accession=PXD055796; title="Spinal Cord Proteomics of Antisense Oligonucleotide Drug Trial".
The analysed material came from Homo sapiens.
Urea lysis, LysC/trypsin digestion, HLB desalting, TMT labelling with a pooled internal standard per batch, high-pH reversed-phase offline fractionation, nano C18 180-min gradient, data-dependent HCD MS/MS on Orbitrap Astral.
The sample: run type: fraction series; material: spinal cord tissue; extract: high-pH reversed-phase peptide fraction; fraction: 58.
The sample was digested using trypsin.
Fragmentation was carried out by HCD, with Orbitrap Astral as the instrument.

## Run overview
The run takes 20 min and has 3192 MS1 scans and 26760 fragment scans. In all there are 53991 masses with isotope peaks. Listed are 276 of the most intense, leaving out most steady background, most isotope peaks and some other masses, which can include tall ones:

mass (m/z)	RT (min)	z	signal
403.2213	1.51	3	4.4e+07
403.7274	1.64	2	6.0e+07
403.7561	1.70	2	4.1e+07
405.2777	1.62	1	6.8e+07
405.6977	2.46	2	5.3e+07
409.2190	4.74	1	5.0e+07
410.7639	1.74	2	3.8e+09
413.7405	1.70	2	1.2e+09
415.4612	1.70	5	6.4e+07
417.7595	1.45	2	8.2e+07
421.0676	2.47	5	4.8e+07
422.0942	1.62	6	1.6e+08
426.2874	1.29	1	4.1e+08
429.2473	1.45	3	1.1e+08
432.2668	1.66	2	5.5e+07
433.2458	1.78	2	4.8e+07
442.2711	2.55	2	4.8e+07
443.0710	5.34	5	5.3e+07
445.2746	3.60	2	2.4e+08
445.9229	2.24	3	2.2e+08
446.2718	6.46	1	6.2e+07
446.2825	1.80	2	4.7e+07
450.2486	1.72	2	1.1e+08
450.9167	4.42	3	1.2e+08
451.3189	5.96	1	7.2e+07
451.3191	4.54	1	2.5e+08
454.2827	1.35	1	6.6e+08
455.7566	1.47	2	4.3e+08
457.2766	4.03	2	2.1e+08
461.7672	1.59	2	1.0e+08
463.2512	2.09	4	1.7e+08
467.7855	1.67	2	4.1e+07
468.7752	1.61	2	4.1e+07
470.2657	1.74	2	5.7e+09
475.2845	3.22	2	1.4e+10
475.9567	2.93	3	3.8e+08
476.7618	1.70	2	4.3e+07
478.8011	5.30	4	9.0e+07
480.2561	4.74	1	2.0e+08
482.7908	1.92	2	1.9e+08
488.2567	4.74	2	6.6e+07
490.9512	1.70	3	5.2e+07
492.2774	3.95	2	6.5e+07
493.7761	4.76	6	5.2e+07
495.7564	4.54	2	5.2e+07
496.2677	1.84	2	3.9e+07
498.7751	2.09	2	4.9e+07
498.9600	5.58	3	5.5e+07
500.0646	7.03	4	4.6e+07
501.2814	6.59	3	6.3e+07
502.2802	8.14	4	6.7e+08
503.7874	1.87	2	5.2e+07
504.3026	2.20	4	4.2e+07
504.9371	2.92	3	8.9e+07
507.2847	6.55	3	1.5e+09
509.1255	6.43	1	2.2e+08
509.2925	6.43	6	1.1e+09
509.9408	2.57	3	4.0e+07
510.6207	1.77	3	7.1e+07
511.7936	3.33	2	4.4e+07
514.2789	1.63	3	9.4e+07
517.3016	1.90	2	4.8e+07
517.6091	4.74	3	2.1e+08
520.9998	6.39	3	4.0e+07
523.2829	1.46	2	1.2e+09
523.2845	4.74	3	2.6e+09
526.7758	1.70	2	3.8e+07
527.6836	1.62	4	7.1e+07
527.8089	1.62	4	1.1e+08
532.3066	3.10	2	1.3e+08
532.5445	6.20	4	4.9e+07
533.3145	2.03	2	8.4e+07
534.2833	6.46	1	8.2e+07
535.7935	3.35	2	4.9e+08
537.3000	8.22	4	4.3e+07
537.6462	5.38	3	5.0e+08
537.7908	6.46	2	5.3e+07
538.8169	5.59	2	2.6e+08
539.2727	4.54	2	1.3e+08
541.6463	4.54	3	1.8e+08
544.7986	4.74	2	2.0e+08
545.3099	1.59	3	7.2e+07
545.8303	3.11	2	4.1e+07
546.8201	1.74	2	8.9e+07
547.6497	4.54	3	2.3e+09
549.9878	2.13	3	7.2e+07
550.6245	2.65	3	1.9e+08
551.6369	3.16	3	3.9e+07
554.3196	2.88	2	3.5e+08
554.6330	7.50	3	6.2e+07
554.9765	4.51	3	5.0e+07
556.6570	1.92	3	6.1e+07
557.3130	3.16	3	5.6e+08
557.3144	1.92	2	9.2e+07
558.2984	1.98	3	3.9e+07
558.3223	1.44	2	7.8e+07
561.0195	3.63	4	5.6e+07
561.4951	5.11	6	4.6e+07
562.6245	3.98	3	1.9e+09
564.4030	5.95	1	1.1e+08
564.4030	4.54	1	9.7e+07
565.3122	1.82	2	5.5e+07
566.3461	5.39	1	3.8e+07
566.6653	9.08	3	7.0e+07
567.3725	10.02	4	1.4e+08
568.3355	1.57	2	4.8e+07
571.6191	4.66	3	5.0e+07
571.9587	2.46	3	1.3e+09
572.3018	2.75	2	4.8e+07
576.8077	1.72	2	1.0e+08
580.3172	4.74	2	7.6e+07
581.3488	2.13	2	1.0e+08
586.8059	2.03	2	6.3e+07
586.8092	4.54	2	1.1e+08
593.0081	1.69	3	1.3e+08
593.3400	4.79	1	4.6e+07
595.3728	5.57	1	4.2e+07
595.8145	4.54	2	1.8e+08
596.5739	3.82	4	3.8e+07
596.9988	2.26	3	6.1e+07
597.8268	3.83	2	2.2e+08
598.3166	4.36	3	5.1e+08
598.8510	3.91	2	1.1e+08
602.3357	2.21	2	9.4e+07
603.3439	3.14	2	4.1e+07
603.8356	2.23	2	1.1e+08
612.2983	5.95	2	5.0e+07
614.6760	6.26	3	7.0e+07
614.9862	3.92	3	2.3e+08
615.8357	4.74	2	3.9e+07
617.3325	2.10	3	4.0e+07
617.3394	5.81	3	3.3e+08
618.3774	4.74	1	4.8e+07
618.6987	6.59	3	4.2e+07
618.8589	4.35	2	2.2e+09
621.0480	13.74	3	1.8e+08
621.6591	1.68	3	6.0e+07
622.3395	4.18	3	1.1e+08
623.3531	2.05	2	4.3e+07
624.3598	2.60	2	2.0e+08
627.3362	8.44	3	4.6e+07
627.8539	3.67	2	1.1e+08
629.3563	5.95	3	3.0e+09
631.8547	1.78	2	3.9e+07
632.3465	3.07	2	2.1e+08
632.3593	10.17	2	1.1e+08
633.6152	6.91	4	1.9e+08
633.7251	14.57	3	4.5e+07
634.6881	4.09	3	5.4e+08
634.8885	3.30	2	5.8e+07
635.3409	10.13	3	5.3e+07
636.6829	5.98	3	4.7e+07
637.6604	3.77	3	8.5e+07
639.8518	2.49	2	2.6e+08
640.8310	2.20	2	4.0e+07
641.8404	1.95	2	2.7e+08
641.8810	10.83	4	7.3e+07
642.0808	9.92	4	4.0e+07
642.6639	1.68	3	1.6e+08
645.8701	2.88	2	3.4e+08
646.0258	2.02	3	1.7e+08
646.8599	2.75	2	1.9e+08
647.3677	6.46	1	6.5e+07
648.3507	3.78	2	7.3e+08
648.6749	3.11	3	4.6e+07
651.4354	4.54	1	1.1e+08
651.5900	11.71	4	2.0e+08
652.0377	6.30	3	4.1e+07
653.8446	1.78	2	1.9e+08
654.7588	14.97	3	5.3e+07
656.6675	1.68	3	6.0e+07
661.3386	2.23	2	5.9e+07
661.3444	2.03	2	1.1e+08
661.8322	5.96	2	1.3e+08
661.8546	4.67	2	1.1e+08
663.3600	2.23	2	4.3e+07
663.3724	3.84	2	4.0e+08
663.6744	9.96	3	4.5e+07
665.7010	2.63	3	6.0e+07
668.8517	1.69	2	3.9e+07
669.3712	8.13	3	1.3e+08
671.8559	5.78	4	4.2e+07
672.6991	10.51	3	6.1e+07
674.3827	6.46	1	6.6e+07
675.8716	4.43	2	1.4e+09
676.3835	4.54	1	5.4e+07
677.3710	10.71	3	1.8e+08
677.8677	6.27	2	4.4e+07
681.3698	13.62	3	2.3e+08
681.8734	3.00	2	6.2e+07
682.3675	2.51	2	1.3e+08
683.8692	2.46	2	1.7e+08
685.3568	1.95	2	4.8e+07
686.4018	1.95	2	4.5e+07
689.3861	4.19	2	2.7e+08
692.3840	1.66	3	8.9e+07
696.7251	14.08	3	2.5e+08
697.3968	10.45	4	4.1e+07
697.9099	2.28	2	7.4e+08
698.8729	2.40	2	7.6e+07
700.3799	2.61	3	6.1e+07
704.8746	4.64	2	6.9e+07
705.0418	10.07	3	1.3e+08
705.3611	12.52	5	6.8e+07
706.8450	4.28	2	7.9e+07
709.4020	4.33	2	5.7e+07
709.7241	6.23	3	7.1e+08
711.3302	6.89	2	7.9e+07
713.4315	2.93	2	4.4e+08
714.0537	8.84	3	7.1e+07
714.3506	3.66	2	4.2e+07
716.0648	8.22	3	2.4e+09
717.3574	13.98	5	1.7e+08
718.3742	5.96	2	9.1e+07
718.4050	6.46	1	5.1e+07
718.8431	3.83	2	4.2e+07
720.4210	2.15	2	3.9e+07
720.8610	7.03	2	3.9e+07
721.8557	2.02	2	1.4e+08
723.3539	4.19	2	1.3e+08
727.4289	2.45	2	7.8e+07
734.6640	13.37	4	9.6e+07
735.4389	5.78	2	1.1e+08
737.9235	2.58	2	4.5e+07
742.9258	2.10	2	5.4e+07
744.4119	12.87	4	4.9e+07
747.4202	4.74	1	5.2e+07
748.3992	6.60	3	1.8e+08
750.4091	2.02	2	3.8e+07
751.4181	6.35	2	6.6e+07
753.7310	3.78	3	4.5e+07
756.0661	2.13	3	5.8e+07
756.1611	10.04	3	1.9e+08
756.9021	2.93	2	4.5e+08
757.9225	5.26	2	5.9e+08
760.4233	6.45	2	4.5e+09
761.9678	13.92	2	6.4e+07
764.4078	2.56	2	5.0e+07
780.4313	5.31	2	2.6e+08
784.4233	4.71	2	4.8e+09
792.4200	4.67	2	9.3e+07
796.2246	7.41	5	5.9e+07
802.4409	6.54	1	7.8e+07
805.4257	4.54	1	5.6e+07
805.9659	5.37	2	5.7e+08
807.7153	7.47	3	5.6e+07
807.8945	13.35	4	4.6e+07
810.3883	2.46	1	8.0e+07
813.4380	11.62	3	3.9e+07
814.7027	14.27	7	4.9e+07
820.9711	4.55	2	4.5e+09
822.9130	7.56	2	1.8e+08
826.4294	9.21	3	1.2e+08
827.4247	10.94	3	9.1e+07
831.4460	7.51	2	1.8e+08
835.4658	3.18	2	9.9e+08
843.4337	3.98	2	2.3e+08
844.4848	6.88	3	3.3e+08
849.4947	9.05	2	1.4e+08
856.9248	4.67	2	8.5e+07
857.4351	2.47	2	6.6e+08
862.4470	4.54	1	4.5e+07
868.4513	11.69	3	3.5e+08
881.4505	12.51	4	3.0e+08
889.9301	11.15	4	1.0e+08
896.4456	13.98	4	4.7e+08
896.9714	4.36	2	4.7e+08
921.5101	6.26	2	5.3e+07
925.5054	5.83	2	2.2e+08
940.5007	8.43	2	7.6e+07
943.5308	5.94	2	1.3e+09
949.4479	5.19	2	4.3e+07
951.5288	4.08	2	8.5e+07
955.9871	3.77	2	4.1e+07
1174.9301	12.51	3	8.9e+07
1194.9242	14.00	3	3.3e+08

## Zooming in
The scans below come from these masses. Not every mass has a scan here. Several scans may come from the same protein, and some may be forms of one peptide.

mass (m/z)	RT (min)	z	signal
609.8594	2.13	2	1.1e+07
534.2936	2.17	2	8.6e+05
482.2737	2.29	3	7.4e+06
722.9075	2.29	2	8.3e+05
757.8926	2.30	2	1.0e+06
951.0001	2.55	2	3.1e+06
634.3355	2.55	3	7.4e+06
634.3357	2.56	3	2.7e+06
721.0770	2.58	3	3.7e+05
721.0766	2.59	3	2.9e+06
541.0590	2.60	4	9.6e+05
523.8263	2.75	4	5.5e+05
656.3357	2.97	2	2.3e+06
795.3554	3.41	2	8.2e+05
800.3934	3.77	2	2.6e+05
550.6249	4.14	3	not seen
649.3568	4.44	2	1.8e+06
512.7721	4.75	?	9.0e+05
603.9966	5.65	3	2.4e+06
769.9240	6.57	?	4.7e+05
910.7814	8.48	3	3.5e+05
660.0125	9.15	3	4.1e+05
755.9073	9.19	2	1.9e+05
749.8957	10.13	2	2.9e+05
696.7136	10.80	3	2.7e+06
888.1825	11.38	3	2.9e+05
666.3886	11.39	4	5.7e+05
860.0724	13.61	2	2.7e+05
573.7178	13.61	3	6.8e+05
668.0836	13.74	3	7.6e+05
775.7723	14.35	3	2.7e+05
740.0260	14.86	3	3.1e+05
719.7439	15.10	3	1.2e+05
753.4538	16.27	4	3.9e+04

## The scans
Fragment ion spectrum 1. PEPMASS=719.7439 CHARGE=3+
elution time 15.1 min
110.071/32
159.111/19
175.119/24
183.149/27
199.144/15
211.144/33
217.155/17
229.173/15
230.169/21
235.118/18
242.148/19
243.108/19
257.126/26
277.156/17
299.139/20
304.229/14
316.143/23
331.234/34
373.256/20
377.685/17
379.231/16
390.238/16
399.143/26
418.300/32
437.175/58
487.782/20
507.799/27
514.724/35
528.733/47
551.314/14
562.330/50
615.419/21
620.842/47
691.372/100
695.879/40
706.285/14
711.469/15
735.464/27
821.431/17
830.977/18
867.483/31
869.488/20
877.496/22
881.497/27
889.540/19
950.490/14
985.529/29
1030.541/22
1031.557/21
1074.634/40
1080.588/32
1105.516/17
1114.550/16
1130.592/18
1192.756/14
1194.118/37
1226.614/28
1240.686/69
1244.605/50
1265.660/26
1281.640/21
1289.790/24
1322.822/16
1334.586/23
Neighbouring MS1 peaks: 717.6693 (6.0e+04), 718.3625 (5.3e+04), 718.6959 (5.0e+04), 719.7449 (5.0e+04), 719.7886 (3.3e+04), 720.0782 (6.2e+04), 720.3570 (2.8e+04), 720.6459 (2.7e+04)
Best candidate: [TMTpro]-WAELLPLLQQC[Carbamidomethyl]QVVR
How sure: 0.90
Alternatives: -
From: Ribonuclease inhibitor (RNH1, P13489)
Ion assignments: b3 (691.372) | y10 (1240.686) | b2 (562.330) | y10^2+ (620.842) | y1 (175.119) | y8 (1030.541) | y3 (373.256)

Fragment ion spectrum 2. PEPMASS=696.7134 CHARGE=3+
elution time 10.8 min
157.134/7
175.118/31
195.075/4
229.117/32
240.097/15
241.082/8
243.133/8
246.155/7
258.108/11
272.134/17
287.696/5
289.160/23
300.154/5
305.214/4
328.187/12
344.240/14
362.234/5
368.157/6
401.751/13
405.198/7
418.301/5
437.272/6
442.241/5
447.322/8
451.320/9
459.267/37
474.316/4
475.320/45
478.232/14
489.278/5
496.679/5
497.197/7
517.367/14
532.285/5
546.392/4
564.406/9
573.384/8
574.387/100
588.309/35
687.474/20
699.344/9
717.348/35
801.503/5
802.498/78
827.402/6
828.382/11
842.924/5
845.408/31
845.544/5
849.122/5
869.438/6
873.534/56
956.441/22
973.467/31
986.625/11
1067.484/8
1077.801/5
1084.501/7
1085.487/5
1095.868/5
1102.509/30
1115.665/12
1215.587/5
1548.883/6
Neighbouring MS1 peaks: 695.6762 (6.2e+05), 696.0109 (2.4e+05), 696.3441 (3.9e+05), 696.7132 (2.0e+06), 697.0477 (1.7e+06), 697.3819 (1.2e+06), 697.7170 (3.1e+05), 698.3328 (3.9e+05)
Best candidate: [TMTpro]-GIVLDALEQQEEGINR
How sure: 0.99
Alternatives: -
From: PRA1 family protein 3 (ARL6IP5, O75915)
Ion assignments: b3 (574.387) | b5 (802.498) | b6 (873.534) | b2 (475.320) | y4 (459.267) | y6 (717.348) | y5 (588.309) | LD internal (229.117) | y1 (175.118) | y7 (845.408) | y8 (973.467) | y9 (1102.509) | y2 (289.160) | y8-17 (956.441) | b4 (687.474) | y2-17 (272.134) | EQ-18 internal (240.097) | y8-18^2+ (478.232) | b8 (1115.665) | VLD internal (328.187) | EQ internal (258.108) | y7-17 (828.382) | b7 (986.625) | y6-18 (699.344) | LE internal (243.133) | a2 (447.322) | y9-18 (1084.501) | y7-18 (827.402) | y9-17 (1085.487) | b1 (362.234) | LDA internal (300.154) | y4-17 (442.241) | y10 (1215.587) | a6 (845.544) | tag ion (305.214) | a3 (546.392)

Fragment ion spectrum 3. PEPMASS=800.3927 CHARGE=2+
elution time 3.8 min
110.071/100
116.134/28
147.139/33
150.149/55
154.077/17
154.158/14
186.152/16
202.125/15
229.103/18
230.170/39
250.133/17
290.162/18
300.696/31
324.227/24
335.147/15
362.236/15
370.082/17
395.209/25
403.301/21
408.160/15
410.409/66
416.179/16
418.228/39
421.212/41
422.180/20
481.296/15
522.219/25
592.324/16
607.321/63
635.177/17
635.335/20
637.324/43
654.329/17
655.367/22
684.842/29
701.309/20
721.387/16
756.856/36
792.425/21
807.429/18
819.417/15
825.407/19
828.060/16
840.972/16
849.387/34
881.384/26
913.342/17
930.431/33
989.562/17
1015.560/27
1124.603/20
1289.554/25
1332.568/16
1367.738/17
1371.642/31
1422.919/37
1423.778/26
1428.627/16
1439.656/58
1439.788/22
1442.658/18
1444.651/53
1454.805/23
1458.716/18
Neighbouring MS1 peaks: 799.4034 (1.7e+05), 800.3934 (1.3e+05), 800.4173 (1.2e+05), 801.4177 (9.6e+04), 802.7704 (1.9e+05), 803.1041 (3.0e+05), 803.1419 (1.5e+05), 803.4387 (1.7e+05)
Best candidate: [TMTpro]-AC[Carbamidomethyl]ALSIEESC[Carbamidomethyl]R
How sure: 0.35
Alternatives: -
From: Succinate dehydrogenase [ubiquinone] flavoprotein subunit, mitochondrial (SDHA, P31040), if the peptide is right
Ion assignments: b3 (607.321) | y3 (422.180) | b5 (807.429) | y2 (335.147)

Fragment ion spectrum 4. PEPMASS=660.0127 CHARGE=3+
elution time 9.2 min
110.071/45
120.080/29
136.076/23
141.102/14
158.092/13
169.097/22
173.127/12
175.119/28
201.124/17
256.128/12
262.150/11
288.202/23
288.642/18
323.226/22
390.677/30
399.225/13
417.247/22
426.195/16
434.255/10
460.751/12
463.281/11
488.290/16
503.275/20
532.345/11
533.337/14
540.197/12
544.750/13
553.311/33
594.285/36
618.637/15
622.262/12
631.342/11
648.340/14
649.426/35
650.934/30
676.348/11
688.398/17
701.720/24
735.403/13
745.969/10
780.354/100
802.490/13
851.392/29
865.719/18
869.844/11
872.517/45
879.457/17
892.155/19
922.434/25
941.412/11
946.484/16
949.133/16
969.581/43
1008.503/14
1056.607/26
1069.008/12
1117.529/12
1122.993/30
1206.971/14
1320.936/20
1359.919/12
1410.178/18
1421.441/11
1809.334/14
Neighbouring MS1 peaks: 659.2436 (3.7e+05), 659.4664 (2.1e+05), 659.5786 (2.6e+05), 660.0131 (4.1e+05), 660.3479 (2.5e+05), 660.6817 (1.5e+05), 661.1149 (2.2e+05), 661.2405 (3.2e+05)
Best candidate: [TMTpro]-EC[Carbamidomethyl]ADAASPALSLAELR
How sure: 0.99
Alternatives: -
From: Colorectal mutant cancer protein (MCC, P23508)
Ion assignments: b4 (780.354) | y8 (872.517) | y9 (969.581) | b2 (594.285) | b5 (851.392) | y1 (175.119) | y10 (1056.607) | b6 (922.434) | y2 (288.202) | y3 (417.247) | y6 (688.398) | y4 (488.290) | y13-18^2+ (648.340) | y1-17 (158.092) | ASP internal (256.128) | b1 (434.255)

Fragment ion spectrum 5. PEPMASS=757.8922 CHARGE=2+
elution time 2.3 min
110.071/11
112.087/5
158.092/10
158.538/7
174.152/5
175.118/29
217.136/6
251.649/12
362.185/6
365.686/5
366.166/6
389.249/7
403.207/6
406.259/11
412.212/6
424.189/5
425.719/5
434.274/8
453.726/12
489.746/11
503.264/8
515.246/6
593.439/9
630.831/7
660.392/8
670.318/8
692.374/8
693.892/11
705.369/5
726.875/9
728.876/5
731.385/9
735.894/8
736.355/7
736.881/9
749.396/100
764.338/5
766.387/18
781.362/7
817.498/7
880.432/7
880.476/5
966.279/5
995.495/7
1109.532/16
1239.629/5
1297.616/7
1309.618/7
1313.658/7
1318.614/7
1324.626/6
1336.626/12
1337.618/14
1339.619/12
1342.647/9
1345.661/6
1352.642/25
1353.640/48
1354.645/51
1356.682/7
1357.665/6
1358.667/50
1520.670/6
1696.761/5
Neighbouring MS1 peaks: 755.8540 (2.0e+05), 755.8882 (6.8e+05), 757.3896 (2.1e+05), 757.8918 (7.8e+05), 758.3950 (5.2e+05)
Best candidate: [TMTpro]-TSTGDGTAMITR
How sure: 0.99
Alternatives: -
From: Succinate dehydrogenase [ubiquinone] flavoprotein subunit, mitochondrial (SDHA, P31040)
Ion assignments: y7 (749.396) | y1 (175.118) | b5 (766.387) | y11 (1109.532) | b1 (406.259) | y1-17 (158.092) | y7-18 (731.385) | y4-17 (503.264) | y6 (692.374) | b8 (995.495) | y3 (389.249) | R-17 immonium (112.087) | b10 (1239.629)

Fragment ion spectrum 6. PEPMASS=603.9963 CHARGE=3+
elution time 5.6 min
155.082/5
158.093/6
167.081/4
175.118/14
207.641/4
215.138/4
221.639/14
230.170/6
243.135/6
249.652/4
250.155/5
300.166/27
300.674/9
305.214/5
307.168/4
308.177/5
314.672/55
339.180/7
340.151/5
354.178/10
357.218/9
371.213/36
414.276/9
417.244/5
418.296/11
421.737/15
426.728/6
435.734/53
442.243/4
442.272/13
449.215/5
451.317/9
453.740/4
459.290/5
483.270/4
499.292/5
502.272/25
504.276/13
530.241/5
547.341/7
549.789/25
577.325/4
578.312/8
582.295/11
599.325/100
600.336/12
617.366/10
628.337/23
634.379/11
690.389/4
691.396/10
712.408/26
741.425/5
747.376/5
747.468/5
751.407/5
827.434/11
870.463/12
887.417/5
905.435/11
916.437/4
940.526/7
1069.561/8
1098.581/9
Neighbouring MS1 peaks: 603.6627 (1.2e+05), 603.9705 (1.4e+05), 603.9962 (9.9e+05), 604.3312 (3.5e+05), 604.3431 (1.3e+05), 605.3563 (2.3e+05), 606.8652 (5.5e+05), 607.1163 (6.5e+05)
Best candidate: [TMTpro]-HGELELDIPGAQAR
How sure: 0.99
Alternatives: -
From: Chondroitin sulfate proteoglycan 4 (CSPG4, Q6UVK1)
Ion assignments: y6 (599.325) | b3^2+ (314.672) | b5^2+ (435.734) | b4^2+ (371.213) | y6^2+ (300.166) | y7 (712.408) | b7^2+ (549.789) | y5 (502.272) | b3 (628.337) | b1^2+ (221.639) | y1 (175.118) | b1 (442.272) | b5 (870.463) | a3 (600.336) | y8 (827.434) | y6-17 (582.295) | PGAQ internal (354.178) | b7 (1098.581) | a1 (414.276) | y10 (1069.561) | y9 (940.526) | EL internal (243.135) | b5-18^2+ (426.728) | y1-17 (158.093) | b4 (741.425) | tag ion (305.214) | PG internal (155.082) | b2 (499.292) | EL-28 internal (215.138) | b6-18^2+ (483.270)

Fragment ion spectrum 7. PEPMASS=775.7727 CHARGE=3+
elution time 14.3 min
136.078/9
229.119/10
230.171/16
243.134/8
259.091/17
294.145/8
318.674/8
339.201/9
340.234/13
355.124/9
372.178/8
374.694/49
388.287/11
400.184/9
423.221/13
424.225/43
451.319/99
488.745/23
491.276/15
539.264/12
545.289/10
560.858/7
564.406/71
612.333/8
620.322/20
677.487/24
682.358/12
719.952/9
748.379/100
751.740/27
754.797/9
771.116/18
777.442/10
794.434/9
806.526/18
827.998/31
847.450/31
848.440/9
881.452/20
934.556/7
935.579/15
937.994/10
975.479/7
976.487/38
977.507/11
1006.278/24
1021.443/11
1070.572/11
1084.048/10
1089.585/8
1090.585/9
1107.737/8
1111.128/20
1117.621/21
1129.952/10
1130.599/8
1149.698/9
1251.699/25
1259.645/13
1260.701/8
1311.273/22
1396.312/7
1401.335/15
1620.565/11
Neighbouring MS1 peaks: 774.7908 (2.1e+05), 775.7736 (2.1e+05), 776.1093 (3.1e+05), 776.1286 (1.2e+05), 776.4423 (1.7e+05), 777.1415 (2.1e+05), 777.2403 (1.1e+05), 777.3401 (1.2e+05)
Best candidate: [TMTpro]-GEEQVELSTIEELIK[TMTpro]
How sure: 0.99
Alternatives: -
From: Phospholipid transfer protein C2CD2L (C2CD2L, O14523)
Ion assignments: b4 (748.379) | y1 (451.319) | y2 (564.406) | b6 (976.487) | b5 (847.450) | y3 (677.487) | b3 (620.322) | y4 (806.526) | b2 (491.276) | y5 (935.579) | b9-18 (1259.645) | b7 M+1 (1090.585) | y7 (1149.698) | b7 (1089.585) | IEE internal (372.178)

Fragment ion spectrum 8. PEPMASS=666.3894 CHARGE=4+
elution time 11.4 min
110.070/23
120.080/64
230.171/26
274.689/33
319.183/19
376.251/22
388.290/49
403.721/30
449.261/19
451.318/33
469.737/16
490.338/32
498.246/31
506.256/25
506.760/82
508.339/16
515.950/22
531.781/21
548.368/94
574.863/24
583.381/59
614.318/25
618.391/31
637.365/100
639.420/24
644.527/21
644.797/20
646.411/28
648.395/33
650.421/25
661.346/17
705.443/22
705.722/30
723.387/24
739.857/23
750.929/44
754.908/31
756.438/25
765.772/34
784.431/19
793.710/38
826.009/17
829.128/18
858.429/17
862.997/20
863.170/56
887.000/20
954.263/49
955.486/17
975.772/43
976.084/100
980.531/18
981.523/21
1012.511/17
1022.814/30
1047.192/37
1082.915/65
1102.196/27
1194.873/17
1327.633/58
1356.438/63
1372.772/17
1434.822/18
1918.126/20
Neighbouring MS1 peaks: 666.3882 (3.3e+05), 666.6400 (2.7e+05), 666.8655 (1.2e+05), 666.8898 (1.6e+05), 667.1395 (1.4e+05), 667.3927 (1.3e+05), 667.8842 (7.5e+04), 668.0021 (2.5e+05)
Best candidate: [TMTpro]-AFNFGNGLQMLGQK[TMTpro]PK[TMTpro]
How sure: 0.99
Alternatives: -
From: Fatty acid CoA ligase Acsl3 (ACSL3, O95573)
Ion assignments: b3 (637.365) | y2 (548.368) | F immonium (120.080) | y5^2+ (583.381) | y2^2+ (274.689) | y1 (451.318) | GQK[TMTpro] internal (618.391) | a4 (756.438) | y5-17^2+ (574.863) | y7^2+ (705.443) | b1 (376.251) | b4 (784.431) | y9^2+ (826.009) | b7 (1012.511) | b6 (955.486)

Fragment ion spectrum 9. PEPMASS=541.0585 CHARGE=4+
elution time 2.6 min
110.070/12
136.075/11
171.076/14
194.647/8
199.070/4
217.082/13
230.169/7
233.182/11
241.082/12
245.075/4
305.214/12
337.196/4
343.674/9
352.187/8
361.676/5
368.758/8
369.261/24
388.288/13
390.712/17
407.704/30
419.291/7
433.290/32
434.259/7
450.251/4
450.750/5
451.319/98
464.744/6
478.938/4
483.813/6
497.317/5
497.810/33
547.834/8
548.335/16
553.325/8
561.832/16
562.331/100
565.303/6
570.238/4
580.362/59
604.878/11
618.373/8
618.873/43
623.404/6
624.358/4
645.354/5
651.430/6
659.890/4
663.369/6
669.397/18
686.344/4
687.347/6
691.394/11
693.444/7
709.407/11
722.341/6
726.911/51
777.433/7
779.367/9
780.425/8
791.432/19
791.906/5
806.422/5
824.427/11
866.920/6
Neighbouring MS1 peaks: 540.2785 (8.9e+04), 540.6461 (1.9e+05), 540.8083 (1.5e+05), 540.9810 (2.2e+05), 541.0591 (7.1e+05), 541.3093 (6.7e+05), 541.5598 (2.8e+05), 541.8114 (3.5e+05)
Best candidate: [TMTpro]-K[TMTpro]QEELTDEEK[TMTpro]
How sure: 0.99
Alternatives: -
From: Rabphilin-3A (RPH3A, Q9Y2J0)
Ion assignments: b4^2+ (562.331) | y1 (451.319) | y2 (580.362) | b7^2+ (726.911) | b5^2+ (618.873) | b3^2+ (497.810) | b2^2+ (433.290) | b1^2+ (369.261) | b8^2+ (791.432) | b6^2+ (669.397) | TD internal (217.082) | tag ion (305.214) | y3-18 (691.394) | y4 (824.427) | y3 (709.407) | b4-18^2+ (553.325) | y4-18 (806.422) | DE internal (245.075) | TD-18 internal (199.070)

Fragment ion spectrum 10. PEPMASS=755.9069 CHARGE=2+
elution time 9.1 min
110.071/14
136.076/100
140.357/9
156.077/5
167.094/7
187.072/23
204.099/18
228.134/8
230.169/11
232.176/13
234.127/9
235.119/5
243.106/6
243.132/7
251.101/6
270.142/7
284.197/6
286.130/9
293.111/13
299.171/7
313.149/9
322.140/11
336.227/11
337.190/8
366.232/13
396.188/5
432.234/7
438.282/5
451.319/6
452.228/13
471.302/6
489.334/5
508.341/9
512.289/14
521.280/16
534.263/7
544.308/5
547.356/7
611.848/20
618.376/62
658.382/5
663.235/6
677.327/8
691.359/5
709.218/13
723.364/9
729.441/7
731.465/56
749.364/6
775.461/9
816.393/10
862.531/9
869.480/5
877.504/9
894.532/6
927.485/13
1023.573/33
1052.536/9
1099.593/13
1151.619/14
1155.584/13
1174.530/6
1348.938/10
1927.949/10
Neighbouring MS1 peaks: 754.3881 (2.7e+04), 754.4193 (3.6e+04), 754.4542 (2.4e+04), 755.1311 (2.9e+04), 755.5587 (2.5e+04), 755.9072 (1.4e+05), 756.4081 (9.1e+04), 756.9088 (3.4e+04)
Best candidate: [TMTpro]-AIEIYEQVGAN
How sure: 0.99
Alternatives: -
From: Beta-soluble NSF attachment protein (NAPB, Q9H115)
Ion assignments: Y immonium (136.076) | b3 (618.376) | b4 (731.465) | b6 (1023.573) | y2-17 (187.072) | y2 (204.099) | b7 (1151.619) | VGA internal (228.134) | b5 (894.532) | b2 (489.334)

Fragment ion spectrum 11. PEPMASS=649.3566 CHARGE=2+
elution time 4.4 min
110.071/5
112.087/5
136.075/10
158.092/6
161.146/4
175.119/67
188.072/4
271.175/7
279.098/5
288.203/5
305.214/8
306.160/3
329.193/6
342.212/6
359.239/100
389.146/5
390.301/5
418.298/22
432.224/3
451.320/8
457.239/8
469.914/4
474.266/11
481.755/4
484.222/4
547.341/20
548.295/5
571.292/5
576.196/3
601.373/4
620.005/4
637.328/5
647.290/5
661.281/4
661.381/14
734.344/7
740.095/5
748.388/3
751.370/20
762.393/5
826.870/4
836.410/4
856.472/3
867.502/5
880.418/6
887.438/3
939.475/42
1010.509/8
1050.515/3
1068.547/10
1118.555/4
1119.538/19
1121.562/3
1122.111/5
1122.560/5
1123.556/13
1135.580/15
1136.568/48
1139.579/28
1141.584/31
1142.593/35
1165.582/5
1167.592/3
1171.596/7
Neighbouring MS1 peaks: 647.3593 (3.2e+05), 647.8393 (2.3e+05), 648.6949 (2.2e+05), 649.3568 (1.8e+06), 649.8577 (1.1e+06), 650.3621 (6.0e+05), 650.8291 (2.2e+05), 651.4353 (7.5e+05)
Best candidate: [TMTpro]-LENYDAIR
How sure: 0.99
Alternatives: -
From: Ubiquitin carboxyl-terminal hydrolase isozyme L3 (UCHL3, P15374)
Ion assignments: y3 (359.239) | y1 (175.119) | b5 (939.475) | b1 (418.298) | y6 (751.370) | b2 (547.341) | b3 (661.381) | y4 (474.266) | Y immonium (136.075) | tag ion (305.214) | b6 (1010.509) | y4-17 (457.239) | y6-17 (734.344) | y2-17 (271.175) | y7 (880.418) | y1-17 (158.092) | y3-17 (342.212) | R-17 immonium (112.087) | a1 (390.301) | YD internal (279.098) | y5 (637.328) | y2 (288.203)

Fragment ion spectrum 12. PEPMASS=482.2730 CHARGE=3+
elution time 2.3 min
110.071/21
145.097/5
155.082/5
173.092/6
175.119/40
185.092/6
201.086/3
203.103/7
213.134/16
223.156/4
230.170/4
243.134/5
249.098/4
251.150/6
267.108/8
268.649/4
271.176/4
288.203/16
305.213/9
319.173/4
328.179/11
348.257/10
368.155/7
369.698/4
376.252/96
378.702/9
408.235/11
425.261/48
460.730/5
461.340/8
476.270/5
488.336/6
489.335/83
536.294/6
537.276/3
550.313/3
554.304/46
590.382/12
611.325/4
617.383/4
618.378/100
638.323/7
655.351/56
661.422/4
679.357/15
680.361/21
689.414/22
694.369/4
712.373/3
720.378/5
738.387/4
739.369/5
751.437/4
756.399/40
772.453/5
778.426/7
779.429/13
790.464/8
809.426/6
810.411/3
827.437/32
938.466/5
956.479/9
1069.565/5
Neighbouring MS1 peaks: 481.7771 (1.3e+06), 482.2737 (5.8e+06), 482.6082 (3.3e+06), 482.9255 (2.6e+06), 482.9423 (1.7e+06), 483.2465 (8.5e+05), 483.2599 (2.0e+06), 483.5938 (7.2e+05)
Best candidate: [TMTpro]-ALEATTEHIR
How sure: 0.99
Alternatives: -
From: Talin-1 (TLN1, Q9Y490)
Ion assignments: b3 (618.378) | b1 (376.252) | b2 (489.335) | y5 (655.351) | y3 (425.261) | y4 (554.304) | y1 (175.119) | y6 (756.399) | y7 (827.437) | b4 (689.414) | H immonium (110.071) | y3^2+ (213.134) | y2 (288.203) | a3 (590.382) | y3-17 (408.235) | y5^2+ (328.179) | a1 (348.257) | y8 (956.479) | tag ion (305.213) | y6^2+ (378.702) | a2 (461.340) | EH internal (267.108) | b5 (790.464) | y5-17 (638.323) | TT internal (203.103) | TEH internal (368.155) | AT internal (173.092) | HI internal (251.150) | TT-18 internal (185.092) | y4-18 (536.294) | y7-18 (809.426) | y8-18 (938.466) | b5-18 (772.453) | LE internal (243.134) | y9 (1069.565) | AT-18 internal (155.082) | parent-18^3+ (476.270) | AT-28 internal (145.097) | y6-17 (739.369) | y5-18^2+ (319.173) | HI-28 internal (223.156) | y6-18 (738.387) | EH-18 internal (249.098) | y4-18^2+ (268.649) | y2-17 (271.176) | a4 (661.422) | y6-18^2+ (369.698) | y7-17 (810.411) | y4-17 (537.276) | EA internal (201.086)

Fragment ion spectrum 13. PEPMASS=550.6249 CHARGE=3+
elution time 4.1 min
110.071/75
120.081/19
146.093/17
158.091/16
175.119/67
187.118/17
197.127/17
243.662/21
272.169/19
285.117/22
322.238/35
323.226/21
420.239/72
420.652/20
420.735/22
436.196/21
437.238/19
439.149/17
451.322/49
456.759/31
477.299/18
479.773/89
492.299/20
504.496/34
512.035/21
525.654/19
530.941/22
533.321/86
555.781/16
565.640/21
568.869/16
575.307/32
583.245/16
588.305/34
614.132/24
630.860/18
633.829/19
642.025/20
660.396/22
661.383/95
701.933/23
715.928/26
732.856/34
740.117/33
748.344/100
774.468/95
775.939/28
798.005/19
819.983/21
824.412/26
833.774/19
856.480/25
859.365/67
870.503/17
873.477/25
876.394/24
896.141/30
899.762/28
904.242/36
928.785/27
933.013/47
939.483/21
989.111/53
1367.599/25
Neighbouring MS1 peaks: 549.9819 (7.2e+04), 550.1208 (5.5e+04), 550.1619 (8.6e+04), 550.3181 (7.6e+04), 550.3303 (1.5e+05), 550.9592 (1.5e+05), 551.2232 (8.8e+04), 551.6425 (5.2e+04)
Best candidate: [TMTpro]-DLQLQC[Carbamidomethyl]EANVR
How sure: 0.99
Alternatives: -
From: STE20-like serine/threonine-protein kinase (SLK, Q9H2G2)
Ion assignments: y6 (748.344) | b3 (661.383) | b4 (774.468) | b2 (533.321) | b1 (420.239) | y1 (175.119) | y7-17 (859.365) | y5 (588.305) | y7 (876.394) | y1-17 (158.091)

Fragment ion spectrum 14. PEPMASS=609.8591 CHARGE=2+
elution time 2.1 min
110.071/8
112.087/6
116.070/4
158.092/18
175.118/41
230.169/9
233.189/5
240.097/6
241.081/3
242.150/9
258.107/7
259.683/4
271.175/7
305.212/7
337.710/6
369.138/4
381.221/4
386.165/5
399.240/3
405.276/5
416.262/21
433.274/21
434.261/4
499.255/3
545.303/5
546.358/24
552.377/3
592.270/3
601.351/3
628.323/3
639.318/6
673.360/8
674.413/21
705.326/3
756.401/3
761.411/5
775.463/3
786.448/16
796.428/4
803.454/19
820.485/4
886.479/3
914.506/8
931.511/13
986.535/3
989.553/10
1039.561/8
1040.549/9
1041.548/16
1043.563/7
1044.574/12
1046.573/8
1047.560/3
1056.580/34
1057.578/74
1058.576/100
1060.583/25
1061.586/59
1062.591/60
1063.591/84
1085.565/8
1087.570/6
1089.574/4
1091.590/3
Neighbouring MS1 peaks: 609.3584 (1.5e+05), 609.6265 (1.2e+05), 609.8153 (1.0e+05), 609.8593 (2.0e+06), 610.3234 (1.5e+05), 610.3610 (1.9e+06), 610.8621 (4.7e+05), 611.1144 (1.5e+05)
Best candidate: [TMTpro]-QLQEQIR
How sure: 0.50
Alternatives: [TMTpro]-QLQEQLR (confidence 0.50)
From: Ubiquilin-4 (UBQLN4, Q9NRR5) (or a close relative)
Ion assignments for the leading candidate: y1 (175.118) | b2 (546.358) | b3 (674.413) | b1 (433.274) | y3 (416.262) | b4 (803.454) | y1-17 (158.092) | y6 (786.448) | b5 (931.511) | y5 (673.360) | b5-17 (914.506) | tag ion (305.212) | y2-17 (271.175) | R-17 immonium (112.087) | y4 (545.303) | QEQ internal (386.165) | a1 (405.276) | y3-17 (399.240) | a4 (775.463) | parent-17^2+ (601.351)

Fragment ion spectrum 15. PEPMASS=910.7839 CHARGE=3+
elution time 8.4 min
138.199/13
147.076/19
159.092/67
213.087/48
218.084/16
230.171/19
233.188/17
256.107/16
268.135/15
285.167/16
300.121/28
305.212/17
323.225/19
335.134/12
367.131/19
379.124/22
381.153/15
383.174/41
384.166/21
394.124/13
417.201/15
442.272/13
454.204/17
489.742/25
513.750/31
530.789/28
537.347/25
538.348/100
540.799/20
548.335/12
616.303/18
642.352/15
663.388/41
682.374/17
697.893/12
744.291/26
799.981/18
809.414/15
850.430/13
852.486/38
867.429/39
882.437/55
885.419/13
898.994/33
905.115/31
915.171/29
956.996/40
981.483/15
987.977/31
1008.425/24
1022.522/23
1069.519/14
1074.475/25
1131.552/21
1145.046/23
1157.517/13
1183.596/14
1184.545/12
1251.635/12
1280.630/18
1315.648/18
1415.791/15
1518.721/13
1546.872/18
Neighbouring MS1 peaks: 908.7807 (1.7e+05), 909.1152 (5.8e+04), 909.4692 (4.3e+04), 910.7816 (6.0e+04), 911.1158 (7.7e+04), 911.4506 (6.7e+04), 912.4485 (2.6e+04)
Best candidate: [Acetyl]-ASPDWGYDDK[TMTpro]NGPEQWSK[TMTpro]
How sure: 0.60
Alternatives: -
From: Carbonic anhydrase 1 (CA1, P00915), if the peptide is right
Ion assignments: y2 (538.348) | W immonium (159.092) | y4 (852.486) | y10^2+ (898.994) | parent-17^3+ (905.115) | y6-18^2+ (530.789) | tag ion (305.212)

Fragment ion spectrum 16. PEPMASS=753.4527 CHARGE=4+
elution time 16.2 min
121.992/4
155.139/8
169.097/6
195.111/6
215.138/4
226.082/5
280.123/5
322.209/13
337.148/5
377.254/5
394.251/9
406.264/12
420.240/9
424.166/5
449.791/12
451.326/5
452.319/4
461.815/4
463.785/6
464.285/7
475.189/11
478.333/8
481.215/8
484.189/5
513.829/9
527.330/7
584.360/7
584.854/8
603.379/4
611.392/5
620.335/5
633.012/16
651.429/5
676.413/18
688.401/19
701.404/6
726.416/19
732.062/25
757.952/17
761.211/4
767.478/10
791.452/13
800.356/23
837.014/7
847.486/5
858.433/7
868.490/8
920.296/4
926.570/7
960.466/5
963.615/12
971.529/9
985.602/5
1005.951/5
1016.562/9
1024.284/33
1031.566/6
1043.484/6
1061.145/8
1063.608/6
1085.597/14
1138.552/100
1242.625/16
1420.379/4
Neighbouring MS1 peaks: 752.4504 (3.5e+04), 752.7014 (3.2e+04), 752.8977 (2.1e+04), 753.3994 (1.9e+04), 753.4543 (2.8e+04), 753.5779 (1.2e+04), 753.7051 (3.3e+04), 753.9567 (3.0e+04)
Best candidate: [TMTpro]-TPPGLVGVAAALQPFPALQNISLK[TMTpro]
How sure: 0.60
Alternatives: -
From: TBC1 domain family member 2A (TBC1D2, Q9BYX2), if the peptide is right
Ion assignments: y11-17^2+ (757.952) | b1 (406.264) | b7 (926.570) | y1 (451.326) | y3 (651.429)

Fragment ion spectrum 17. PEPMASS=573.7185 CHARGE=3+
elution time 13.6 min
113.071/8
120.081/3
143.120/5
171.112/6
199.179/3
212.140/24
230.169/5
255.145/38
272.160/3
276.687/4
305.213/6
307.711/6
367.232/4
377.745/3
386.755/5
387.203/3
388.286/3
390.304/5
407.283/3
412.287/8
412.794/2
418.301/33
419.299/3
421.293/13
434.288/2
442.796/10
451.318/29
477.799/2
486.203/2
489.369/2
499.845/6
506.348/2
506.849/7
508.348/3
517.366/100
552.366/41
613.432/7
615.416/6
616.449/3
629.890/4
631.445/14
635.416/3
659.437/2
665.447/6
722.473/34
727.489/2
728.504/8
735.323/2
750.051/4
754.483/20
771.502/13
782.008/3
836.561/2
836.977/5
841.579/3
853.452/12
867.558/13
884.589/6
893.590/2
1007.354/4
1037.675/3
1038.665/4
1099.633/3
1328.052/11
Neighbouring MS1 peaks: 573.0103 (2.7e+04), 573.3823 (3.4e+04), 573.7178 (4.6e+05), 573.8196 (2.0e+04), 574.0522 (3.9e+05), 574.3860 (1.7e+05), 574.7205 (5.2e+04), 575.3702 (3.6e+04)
Best candidate: [TMTpro]-LVPR[Deamidated]LLGITK[TMTpro]
How sure: 0.90
Alternatives: -
From: Talin-1 (TLN1, Q9Y490) (or a close relative)
Ion assignments: b2 (517.366) | y2 (552.366) | PR[Deamidated] internal (255.145) | y4 (722.473) | b1 (418.301) | y1 (451.318) | b4-17 (754.483) | b5-17 (867.558) | b4 (771.502) | b5^2+ (442.796) | b5 (884.589) | y3 (665.447) | tag ion (305.213) | LG internal (171.112) | a1 (390.304) | y2^2+ (276.687) | GIT internal (272.160) | b7-17 (1037.675) | b4-17^2+ (377.745) | y1-17 (434.288) | a2 (489.369)

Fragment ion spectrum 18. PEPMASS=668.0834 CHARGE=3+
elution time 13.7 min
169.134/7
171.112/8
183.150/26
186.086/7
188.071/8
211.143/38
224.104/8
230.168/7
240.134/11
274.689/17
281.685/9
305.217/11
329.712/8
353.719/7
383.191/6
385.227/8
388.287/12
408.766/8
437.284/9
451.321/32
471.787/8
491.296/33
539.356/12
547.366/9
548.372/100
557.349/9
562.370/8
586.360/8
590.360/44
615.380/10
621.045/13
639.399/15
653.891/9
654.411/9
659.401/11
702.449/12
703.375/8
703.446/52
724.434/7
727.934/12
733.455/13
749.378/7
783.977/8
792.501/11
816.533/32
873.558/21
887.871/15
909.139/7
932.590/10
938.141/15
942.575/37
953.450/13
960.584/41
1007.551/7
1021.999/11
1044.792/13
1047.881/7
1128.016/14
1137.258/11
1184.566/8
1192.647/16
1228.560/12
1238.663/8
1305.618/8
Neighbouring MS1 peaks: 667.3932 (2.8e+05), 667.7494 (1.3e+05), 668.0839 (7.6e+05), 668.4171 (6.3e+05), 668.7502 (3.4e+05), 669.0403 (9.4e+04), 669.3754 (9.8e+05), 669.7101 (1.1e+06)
Best candidate: [TMTpro]-WVLIGSPLVGQPK[TMTpro]
How sure: 0.99
Alternatives: -
From: Integrin alpha-1 (ITGA1, P56199)
Ion assignments: y2 (548.372) | b3 (703.446) | b2 (590.360) | b6 (960.584) | PL internal (211.143) | b6-18 (942.575) | b1 (491.296) | b4 (816.533) | y1 (451.321) | PL-28 internal (183.150) | b5 (873.558) | y2^2+ (274.689) | y4 (733.455) | y3-17 (659.401) | tag ion (305.217) | a6 (932.590) | a2 (562.370) | IG internal (171.112) | GQ internal (186.086)

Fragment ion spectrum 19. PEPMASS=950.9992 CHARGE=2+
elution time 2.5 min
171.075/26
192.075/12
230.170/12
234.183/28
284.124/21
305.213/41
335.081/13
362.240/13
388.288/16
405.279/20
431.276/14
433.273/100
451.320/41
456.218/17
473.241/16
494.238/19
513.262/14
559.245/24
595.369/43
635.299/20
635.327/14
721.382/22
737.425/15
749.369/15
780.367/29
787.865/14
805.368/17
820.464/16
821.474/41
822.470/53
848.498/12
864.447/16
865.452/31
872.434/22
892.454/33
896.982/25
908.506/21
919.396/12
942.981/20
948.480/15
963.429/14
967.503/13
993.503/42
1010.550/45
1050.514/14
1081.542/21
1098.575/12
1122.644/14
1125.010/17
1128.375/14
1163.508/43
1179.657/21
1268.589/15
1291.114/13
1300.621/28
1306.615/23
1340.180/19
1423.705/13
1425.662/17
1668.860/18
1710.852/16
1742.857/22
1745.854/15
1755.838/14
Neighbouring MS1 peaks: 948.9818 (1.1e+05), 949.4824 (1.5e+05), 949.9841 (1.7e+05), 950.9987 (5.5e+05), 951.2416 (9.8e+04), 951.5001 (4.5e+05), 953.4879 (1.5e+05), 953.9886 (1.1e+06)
Best candidate: [TMTpro]-QC[Carbamidomethyl]EGITSPEGSK[TMTpro]
How sure: 0.99
Alternatives: -
From: Protein phosphatase methylesterase 1 (PPME1, Q9Y570)
Ion assignments: b1 (433.273) | y3 (595.369) | b6 (993.503) | y1 (451.320) | tag ion (305.213) | y5 (821.474) | b5 (892.454) | b9 (1306.615) | y6 (908.506) | PEG internal (284.124) | y9 (1179.657) | a1 (405.279) | y8 (1122.644)

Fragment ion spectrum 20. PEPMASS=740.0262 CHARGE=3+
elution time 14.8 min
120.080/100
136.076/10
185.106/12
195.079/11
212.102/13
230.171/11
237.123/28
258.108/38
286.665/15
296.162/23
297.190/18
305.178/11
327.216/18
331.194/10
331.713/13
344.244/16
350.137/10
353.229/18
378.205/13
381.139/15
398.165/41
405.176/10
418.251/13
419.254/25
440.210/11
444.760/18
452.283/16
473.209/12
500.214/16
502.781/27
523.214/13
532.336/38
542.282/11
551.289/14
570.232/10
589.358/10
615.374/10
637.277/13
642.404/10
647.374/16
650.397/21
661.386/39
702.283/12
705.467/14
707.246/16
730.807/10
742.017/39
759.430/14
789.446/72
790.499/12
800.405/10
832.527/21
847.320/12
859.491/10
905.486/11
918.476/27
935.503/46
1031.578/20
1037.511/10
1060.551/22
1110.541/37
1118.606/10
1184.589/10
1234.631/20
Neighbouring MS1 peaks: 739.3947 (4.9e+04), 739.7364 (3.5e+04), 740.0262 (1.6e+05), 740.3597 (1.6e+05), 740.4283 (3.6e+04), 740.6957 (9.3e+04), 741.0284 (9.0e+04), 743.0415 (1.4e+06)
Best candidate: [TMTpro]-NLEQEISFDFGPNGEFA
How sure: 0.99
Alternatives: -
From: Glucosidase 2 subunit beta (PRKCSH, P14314)
Ion assignments: F immonium (120.080) | b4 (789.446) | PNGE internal (398.165) | b3 (661.386) | b2 (532.336) | y2 (237.123) | b5 (918.476) | b1 (419.254) | b6 (1031.578) | b7 (1118.606) | SFD internal (350.137) | y4-18 (405.176)

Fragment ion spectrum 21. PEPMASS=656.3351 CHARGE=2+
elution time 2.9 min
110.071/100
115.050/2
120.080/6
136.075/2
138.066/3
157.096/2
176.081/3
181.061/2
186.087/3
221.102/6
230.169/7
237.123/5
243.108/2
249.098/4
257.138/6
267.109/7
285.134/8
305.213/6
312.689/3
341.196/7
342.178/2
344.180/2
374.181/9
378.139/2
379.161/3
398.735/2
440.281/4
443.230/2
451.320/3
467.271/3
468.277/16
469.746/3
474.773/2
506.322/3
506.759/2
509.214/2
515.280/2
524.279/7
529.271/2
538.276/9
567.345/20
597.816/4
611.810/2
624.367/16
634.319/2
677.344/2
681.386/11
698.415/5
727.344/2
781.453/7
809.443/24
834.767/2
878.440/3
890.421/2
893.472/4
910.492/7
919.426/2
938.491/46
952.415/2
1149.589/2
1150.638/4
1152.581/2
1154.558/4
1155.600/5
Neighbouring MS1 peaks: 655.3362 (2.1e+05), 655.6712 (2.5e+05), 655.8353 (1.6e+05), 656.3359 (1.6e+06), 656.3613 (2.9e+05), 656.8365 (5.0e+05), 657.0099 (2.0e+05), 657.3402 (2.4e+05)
Best candidate: [TMTpro]-YVGGQEHFA
How sure: 0.99
Alternatives: -
From: Alpha-1-acid glycoprotein 1 (ORM1, P02763)
Ion assignments: H immonium (110.071) | b6 (938.491) | b5 (809.443) | b2 (567.345) | b1 (468.277) | b3 (624.367) | b4 (681.386) | b7^2+ (538.276) | y3 (374.181) | HF internal (285.134) | a6 (910.492) | EH internal (267.109) | a5 (781.453) | tag ion (305.213) | F immonium (120.080) | HF-28 internal (257.138) | y2 (237.123) | EH-18 internal (249.098) | a1 (440.281) | GQ internal (186.087) | GG internal (115.050) | b7-18^2+ (529.271) | VGGQ internal (342.178) | y4-18^2+ (243.108) | b8^2+ (611.810) | Y immonium (136.075) | VG internal (157.096)

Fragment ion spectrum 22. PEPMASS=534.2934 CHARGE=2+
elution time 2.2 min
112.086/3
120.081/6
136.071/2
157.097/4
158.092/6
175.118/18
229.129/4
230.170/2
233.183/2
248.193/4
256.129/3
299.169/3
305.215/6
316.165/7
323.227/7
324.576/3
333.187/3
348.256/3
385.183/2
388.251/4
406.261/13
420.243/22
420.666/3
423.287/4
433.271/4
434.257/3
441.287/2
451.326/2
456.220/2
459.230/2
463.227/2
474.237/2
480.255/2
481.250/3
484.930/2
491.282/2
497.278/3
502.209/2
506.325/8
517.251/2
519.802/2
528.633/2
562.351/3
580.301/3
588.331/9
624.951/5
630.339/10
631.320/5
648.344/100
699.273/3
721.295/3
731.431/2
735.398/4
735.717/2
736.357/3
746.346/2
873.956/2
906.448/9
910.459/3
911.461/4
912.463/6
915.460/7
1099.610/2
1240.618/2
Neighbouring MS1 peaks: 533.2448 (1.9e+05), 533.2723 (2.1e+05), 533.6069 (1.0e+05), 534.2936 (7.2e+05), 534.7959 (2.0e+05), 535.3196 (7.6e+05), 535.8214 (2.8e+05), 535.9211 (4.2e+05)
Best candidate: [TMTpro]-DPAFSAR
How sure: 0.90
Alternatives: -
From: Multiple epidermal growth factor-like domains protein 8 (MEGF8, Q7Z7M0)
Ion assignments: y6 (648.344) | b1 (420.243) | y1 (175.118) | y6-18 (630.339) | b3 (588.331) | y3-17 (316.165) | tag ion (305.215) | y1-17 (158.092) | F immonium (120.081) | y6-17 (631.320) | y2-17 (229.129) | b4 (735.398) | R-17 immonium (112.086) | y3 (333.187) | y4-17 (463.227) | PAFSA internal (474.237) | y4 (480.255)

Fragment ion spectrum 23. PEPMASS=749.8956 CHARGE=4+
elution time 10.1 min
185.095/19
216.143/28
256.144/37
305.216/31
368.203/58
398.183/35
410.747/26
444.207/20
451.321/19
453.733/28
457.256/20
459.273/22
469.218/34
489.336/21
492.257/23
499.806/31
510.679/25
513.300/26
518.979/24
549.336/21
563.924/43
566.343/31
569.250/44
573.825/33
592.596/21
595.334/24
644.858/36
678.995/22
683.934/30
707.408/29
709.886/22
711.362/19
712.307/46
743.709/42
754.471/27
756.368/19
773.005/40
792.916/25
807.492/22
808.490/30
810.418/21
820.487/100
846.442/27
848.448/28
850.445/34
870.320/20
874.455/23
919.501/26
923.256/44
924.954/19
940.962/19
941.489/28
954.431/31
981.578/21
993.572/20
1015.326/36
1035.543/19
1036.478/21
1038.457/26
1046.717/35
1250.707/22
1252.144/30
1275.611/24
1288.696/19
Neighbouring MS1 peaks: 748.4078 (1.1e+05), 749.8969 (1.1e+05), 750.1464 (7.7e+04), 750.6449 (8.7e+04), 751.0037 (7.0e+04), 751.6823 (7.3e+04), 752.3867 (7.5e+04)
Best candidate: [TMTpro]-MLGEDGQVIGPSQESAGEVGALDK[TMTpro] via the M+1 peak
How sure: 0.55
Alternatives: -
From: Cullin-7 (CUL7, Q14999), if the peptide is right
Ion assignments: b5 (850.445) | y9-17^2+ (573.825) | tag ion (305.216) | y2 (566.343) | y5 M+1 (808.490) | y14^2+ (846.442) | y5 (807.492) | y10 (1250.707) | b2 (549.336) | y1 (451.321)

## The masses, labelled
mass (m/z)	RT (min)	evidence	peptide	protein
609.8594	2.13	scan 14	[TMTpro]-QLQEQIR (I or L uncertain)	UBQLN4 (or a close relative)
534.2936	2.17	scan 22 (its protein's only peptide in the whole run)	[TMTpro]-DPAFSAR	MEGF8 (rests on one peptide)
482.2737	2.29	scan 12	[TMTpro]-ALEATTEHIR	TLN1
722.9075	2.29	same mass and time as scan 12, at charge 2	[TMTpro]-ALEATTEHIR	TLN1
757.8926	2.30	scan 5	[TMTpro]-TSTGDGTAMITR	SDHA
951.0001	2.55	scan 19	[TMTpro]-QC[Carbamidomethyl]EGITSPEGSK[TMTpro]	PPME1
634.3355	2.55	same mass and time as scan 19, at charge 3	[TMTpro]-QC[Carbamidomethyl]EGITSPEGSK[TMTpro]	PPME1
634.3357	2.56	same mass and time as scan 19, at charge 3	[TMTpro]-QC[Carbamidomethyl]EGITSPEGSK[TMTpro]	PPME1
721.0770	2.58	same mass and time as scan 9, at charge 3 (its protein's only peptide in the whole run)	[TMTpro]-K[TMTpro]QEELTDEEK[TMTpro]	RPH3A (rests on one peptide)
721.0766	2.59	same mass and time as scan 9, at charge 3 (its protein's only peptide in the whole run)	[TMTpro]-K[TMTpro]QEELTDEEK[TMTpro]	RPH3A (rests on one peptide)
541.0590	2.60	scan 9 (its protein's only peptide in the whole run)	[TMTpro]-K[TMTpro]QEELTDEEK[TMTpro]	RPH3A (rests on one peptide)
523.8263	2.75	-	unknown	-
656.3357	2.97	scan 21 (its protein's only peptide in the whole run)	[TMTpro]-YVGGQEHFA	ORM1 (rests on one peptide)
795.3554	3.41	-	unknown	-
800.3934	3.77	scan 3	[TMTpro]-AC[Carbamidomethyl]ALSIEESC[Carbamidomethyl]R (only a guess)	SDHA, if the peptide is right
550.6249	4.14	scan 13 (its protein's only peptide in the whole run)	[TMTpro]-DLQLQC[Carbamidomethyl]EANVR	SLK (rests on one peptide)
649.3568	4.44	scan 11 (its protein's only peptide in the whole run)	[TMTpro]-LENYDAIR	UCHL3 (rests on one peptide)
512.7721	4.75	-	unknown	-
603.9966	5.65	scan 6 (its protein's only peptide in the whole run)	[TMTpro]-HGELELDIPGAQAR	CSPG4 (rests on one peptide)
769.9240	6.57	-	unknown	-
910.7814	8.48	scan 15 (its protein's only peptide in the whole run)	[Acetyl]-ASPDWGYDDK[TMTpro]NGPEQWSK[TMTpro] (uncertain)	CA1, if the peptide is right (rests on one peptide)
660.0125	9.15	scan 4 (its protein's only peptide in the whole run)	[TMTpro]-EC[Carbamidomethyl]ADAASPALSLAELR	MCC (rests on one peptide)
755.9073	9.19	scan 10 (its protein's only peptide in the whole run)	[TMTpro]-AIEIYEQVGAN	NAPB (rests on one peptide)
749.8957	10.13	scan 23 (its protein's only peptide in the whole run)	[TMTpro]-MLGEDGQVIGPSQESAGEVGALDK[TMTpro] via the M+1 peak (uncertain)	CUL7, if the peptide is right (rests on one peptide)
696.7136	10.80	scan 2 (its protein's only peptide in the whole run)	[TMTpro]-GIVLDALEQQEEGINR	ARL6IP5 (rests on one peptide)
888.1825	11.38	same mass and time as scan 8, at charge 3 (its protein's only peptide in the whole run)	[TMTpro]-AFNFGNGLQMLGQK[TMTpro]PK[TMTpro]	ACSL3 (rests on one peptide)
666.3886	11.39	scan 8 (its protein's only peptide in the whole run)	[TMTpro]-AFNFGNGLQMLGQK[TMTpro]PK[TMTpro]	ACSL3 (rests on one peptide)
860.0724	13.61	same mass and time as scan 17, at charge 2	[TMTpro]-LVPR[Deamidated]LLGITK[TMTpro]	TLN1 (or a close relative)
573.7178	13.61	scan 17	[TMTpro]-LVPR[Deamidated]LLGITK[TMTpro]	TLN1 (or a close relative)
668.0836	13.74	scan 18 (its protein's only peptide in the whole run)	[TMTpro]-WVLIGSPLVGQPK[TMTpro]	ITGA1 (rests on one peptide)
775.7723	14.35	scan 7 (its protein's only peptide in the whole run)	[TMTpro]-GEEQVELSTIEELIK[TMTpro]	C2CD2L (rests on one peptide)
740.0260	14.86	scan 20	[TMTpro]-NLEQEISFDFGPNGEFA	PRKCSH
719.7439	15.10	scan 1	[TMTpro]-WAELLPLLQQC[Carbamidomethyl]QVVR	RNH1
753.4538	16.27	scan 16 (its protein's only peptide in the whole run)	[TMTpro]-TPPGLVGVAAALQPFPALQNISLK[TMTpro] (uncertain)	TBC1D2, if the peptide is right (rests on one peptide)

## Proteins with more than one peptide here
- Scans 12 and 17: 2 peptides of Talin-1 (TLN1, Q9Y490). These scans cover residues 325-334 and 2145-2154 of its 2541 residues. 1 of the peptides could also come from a close relative.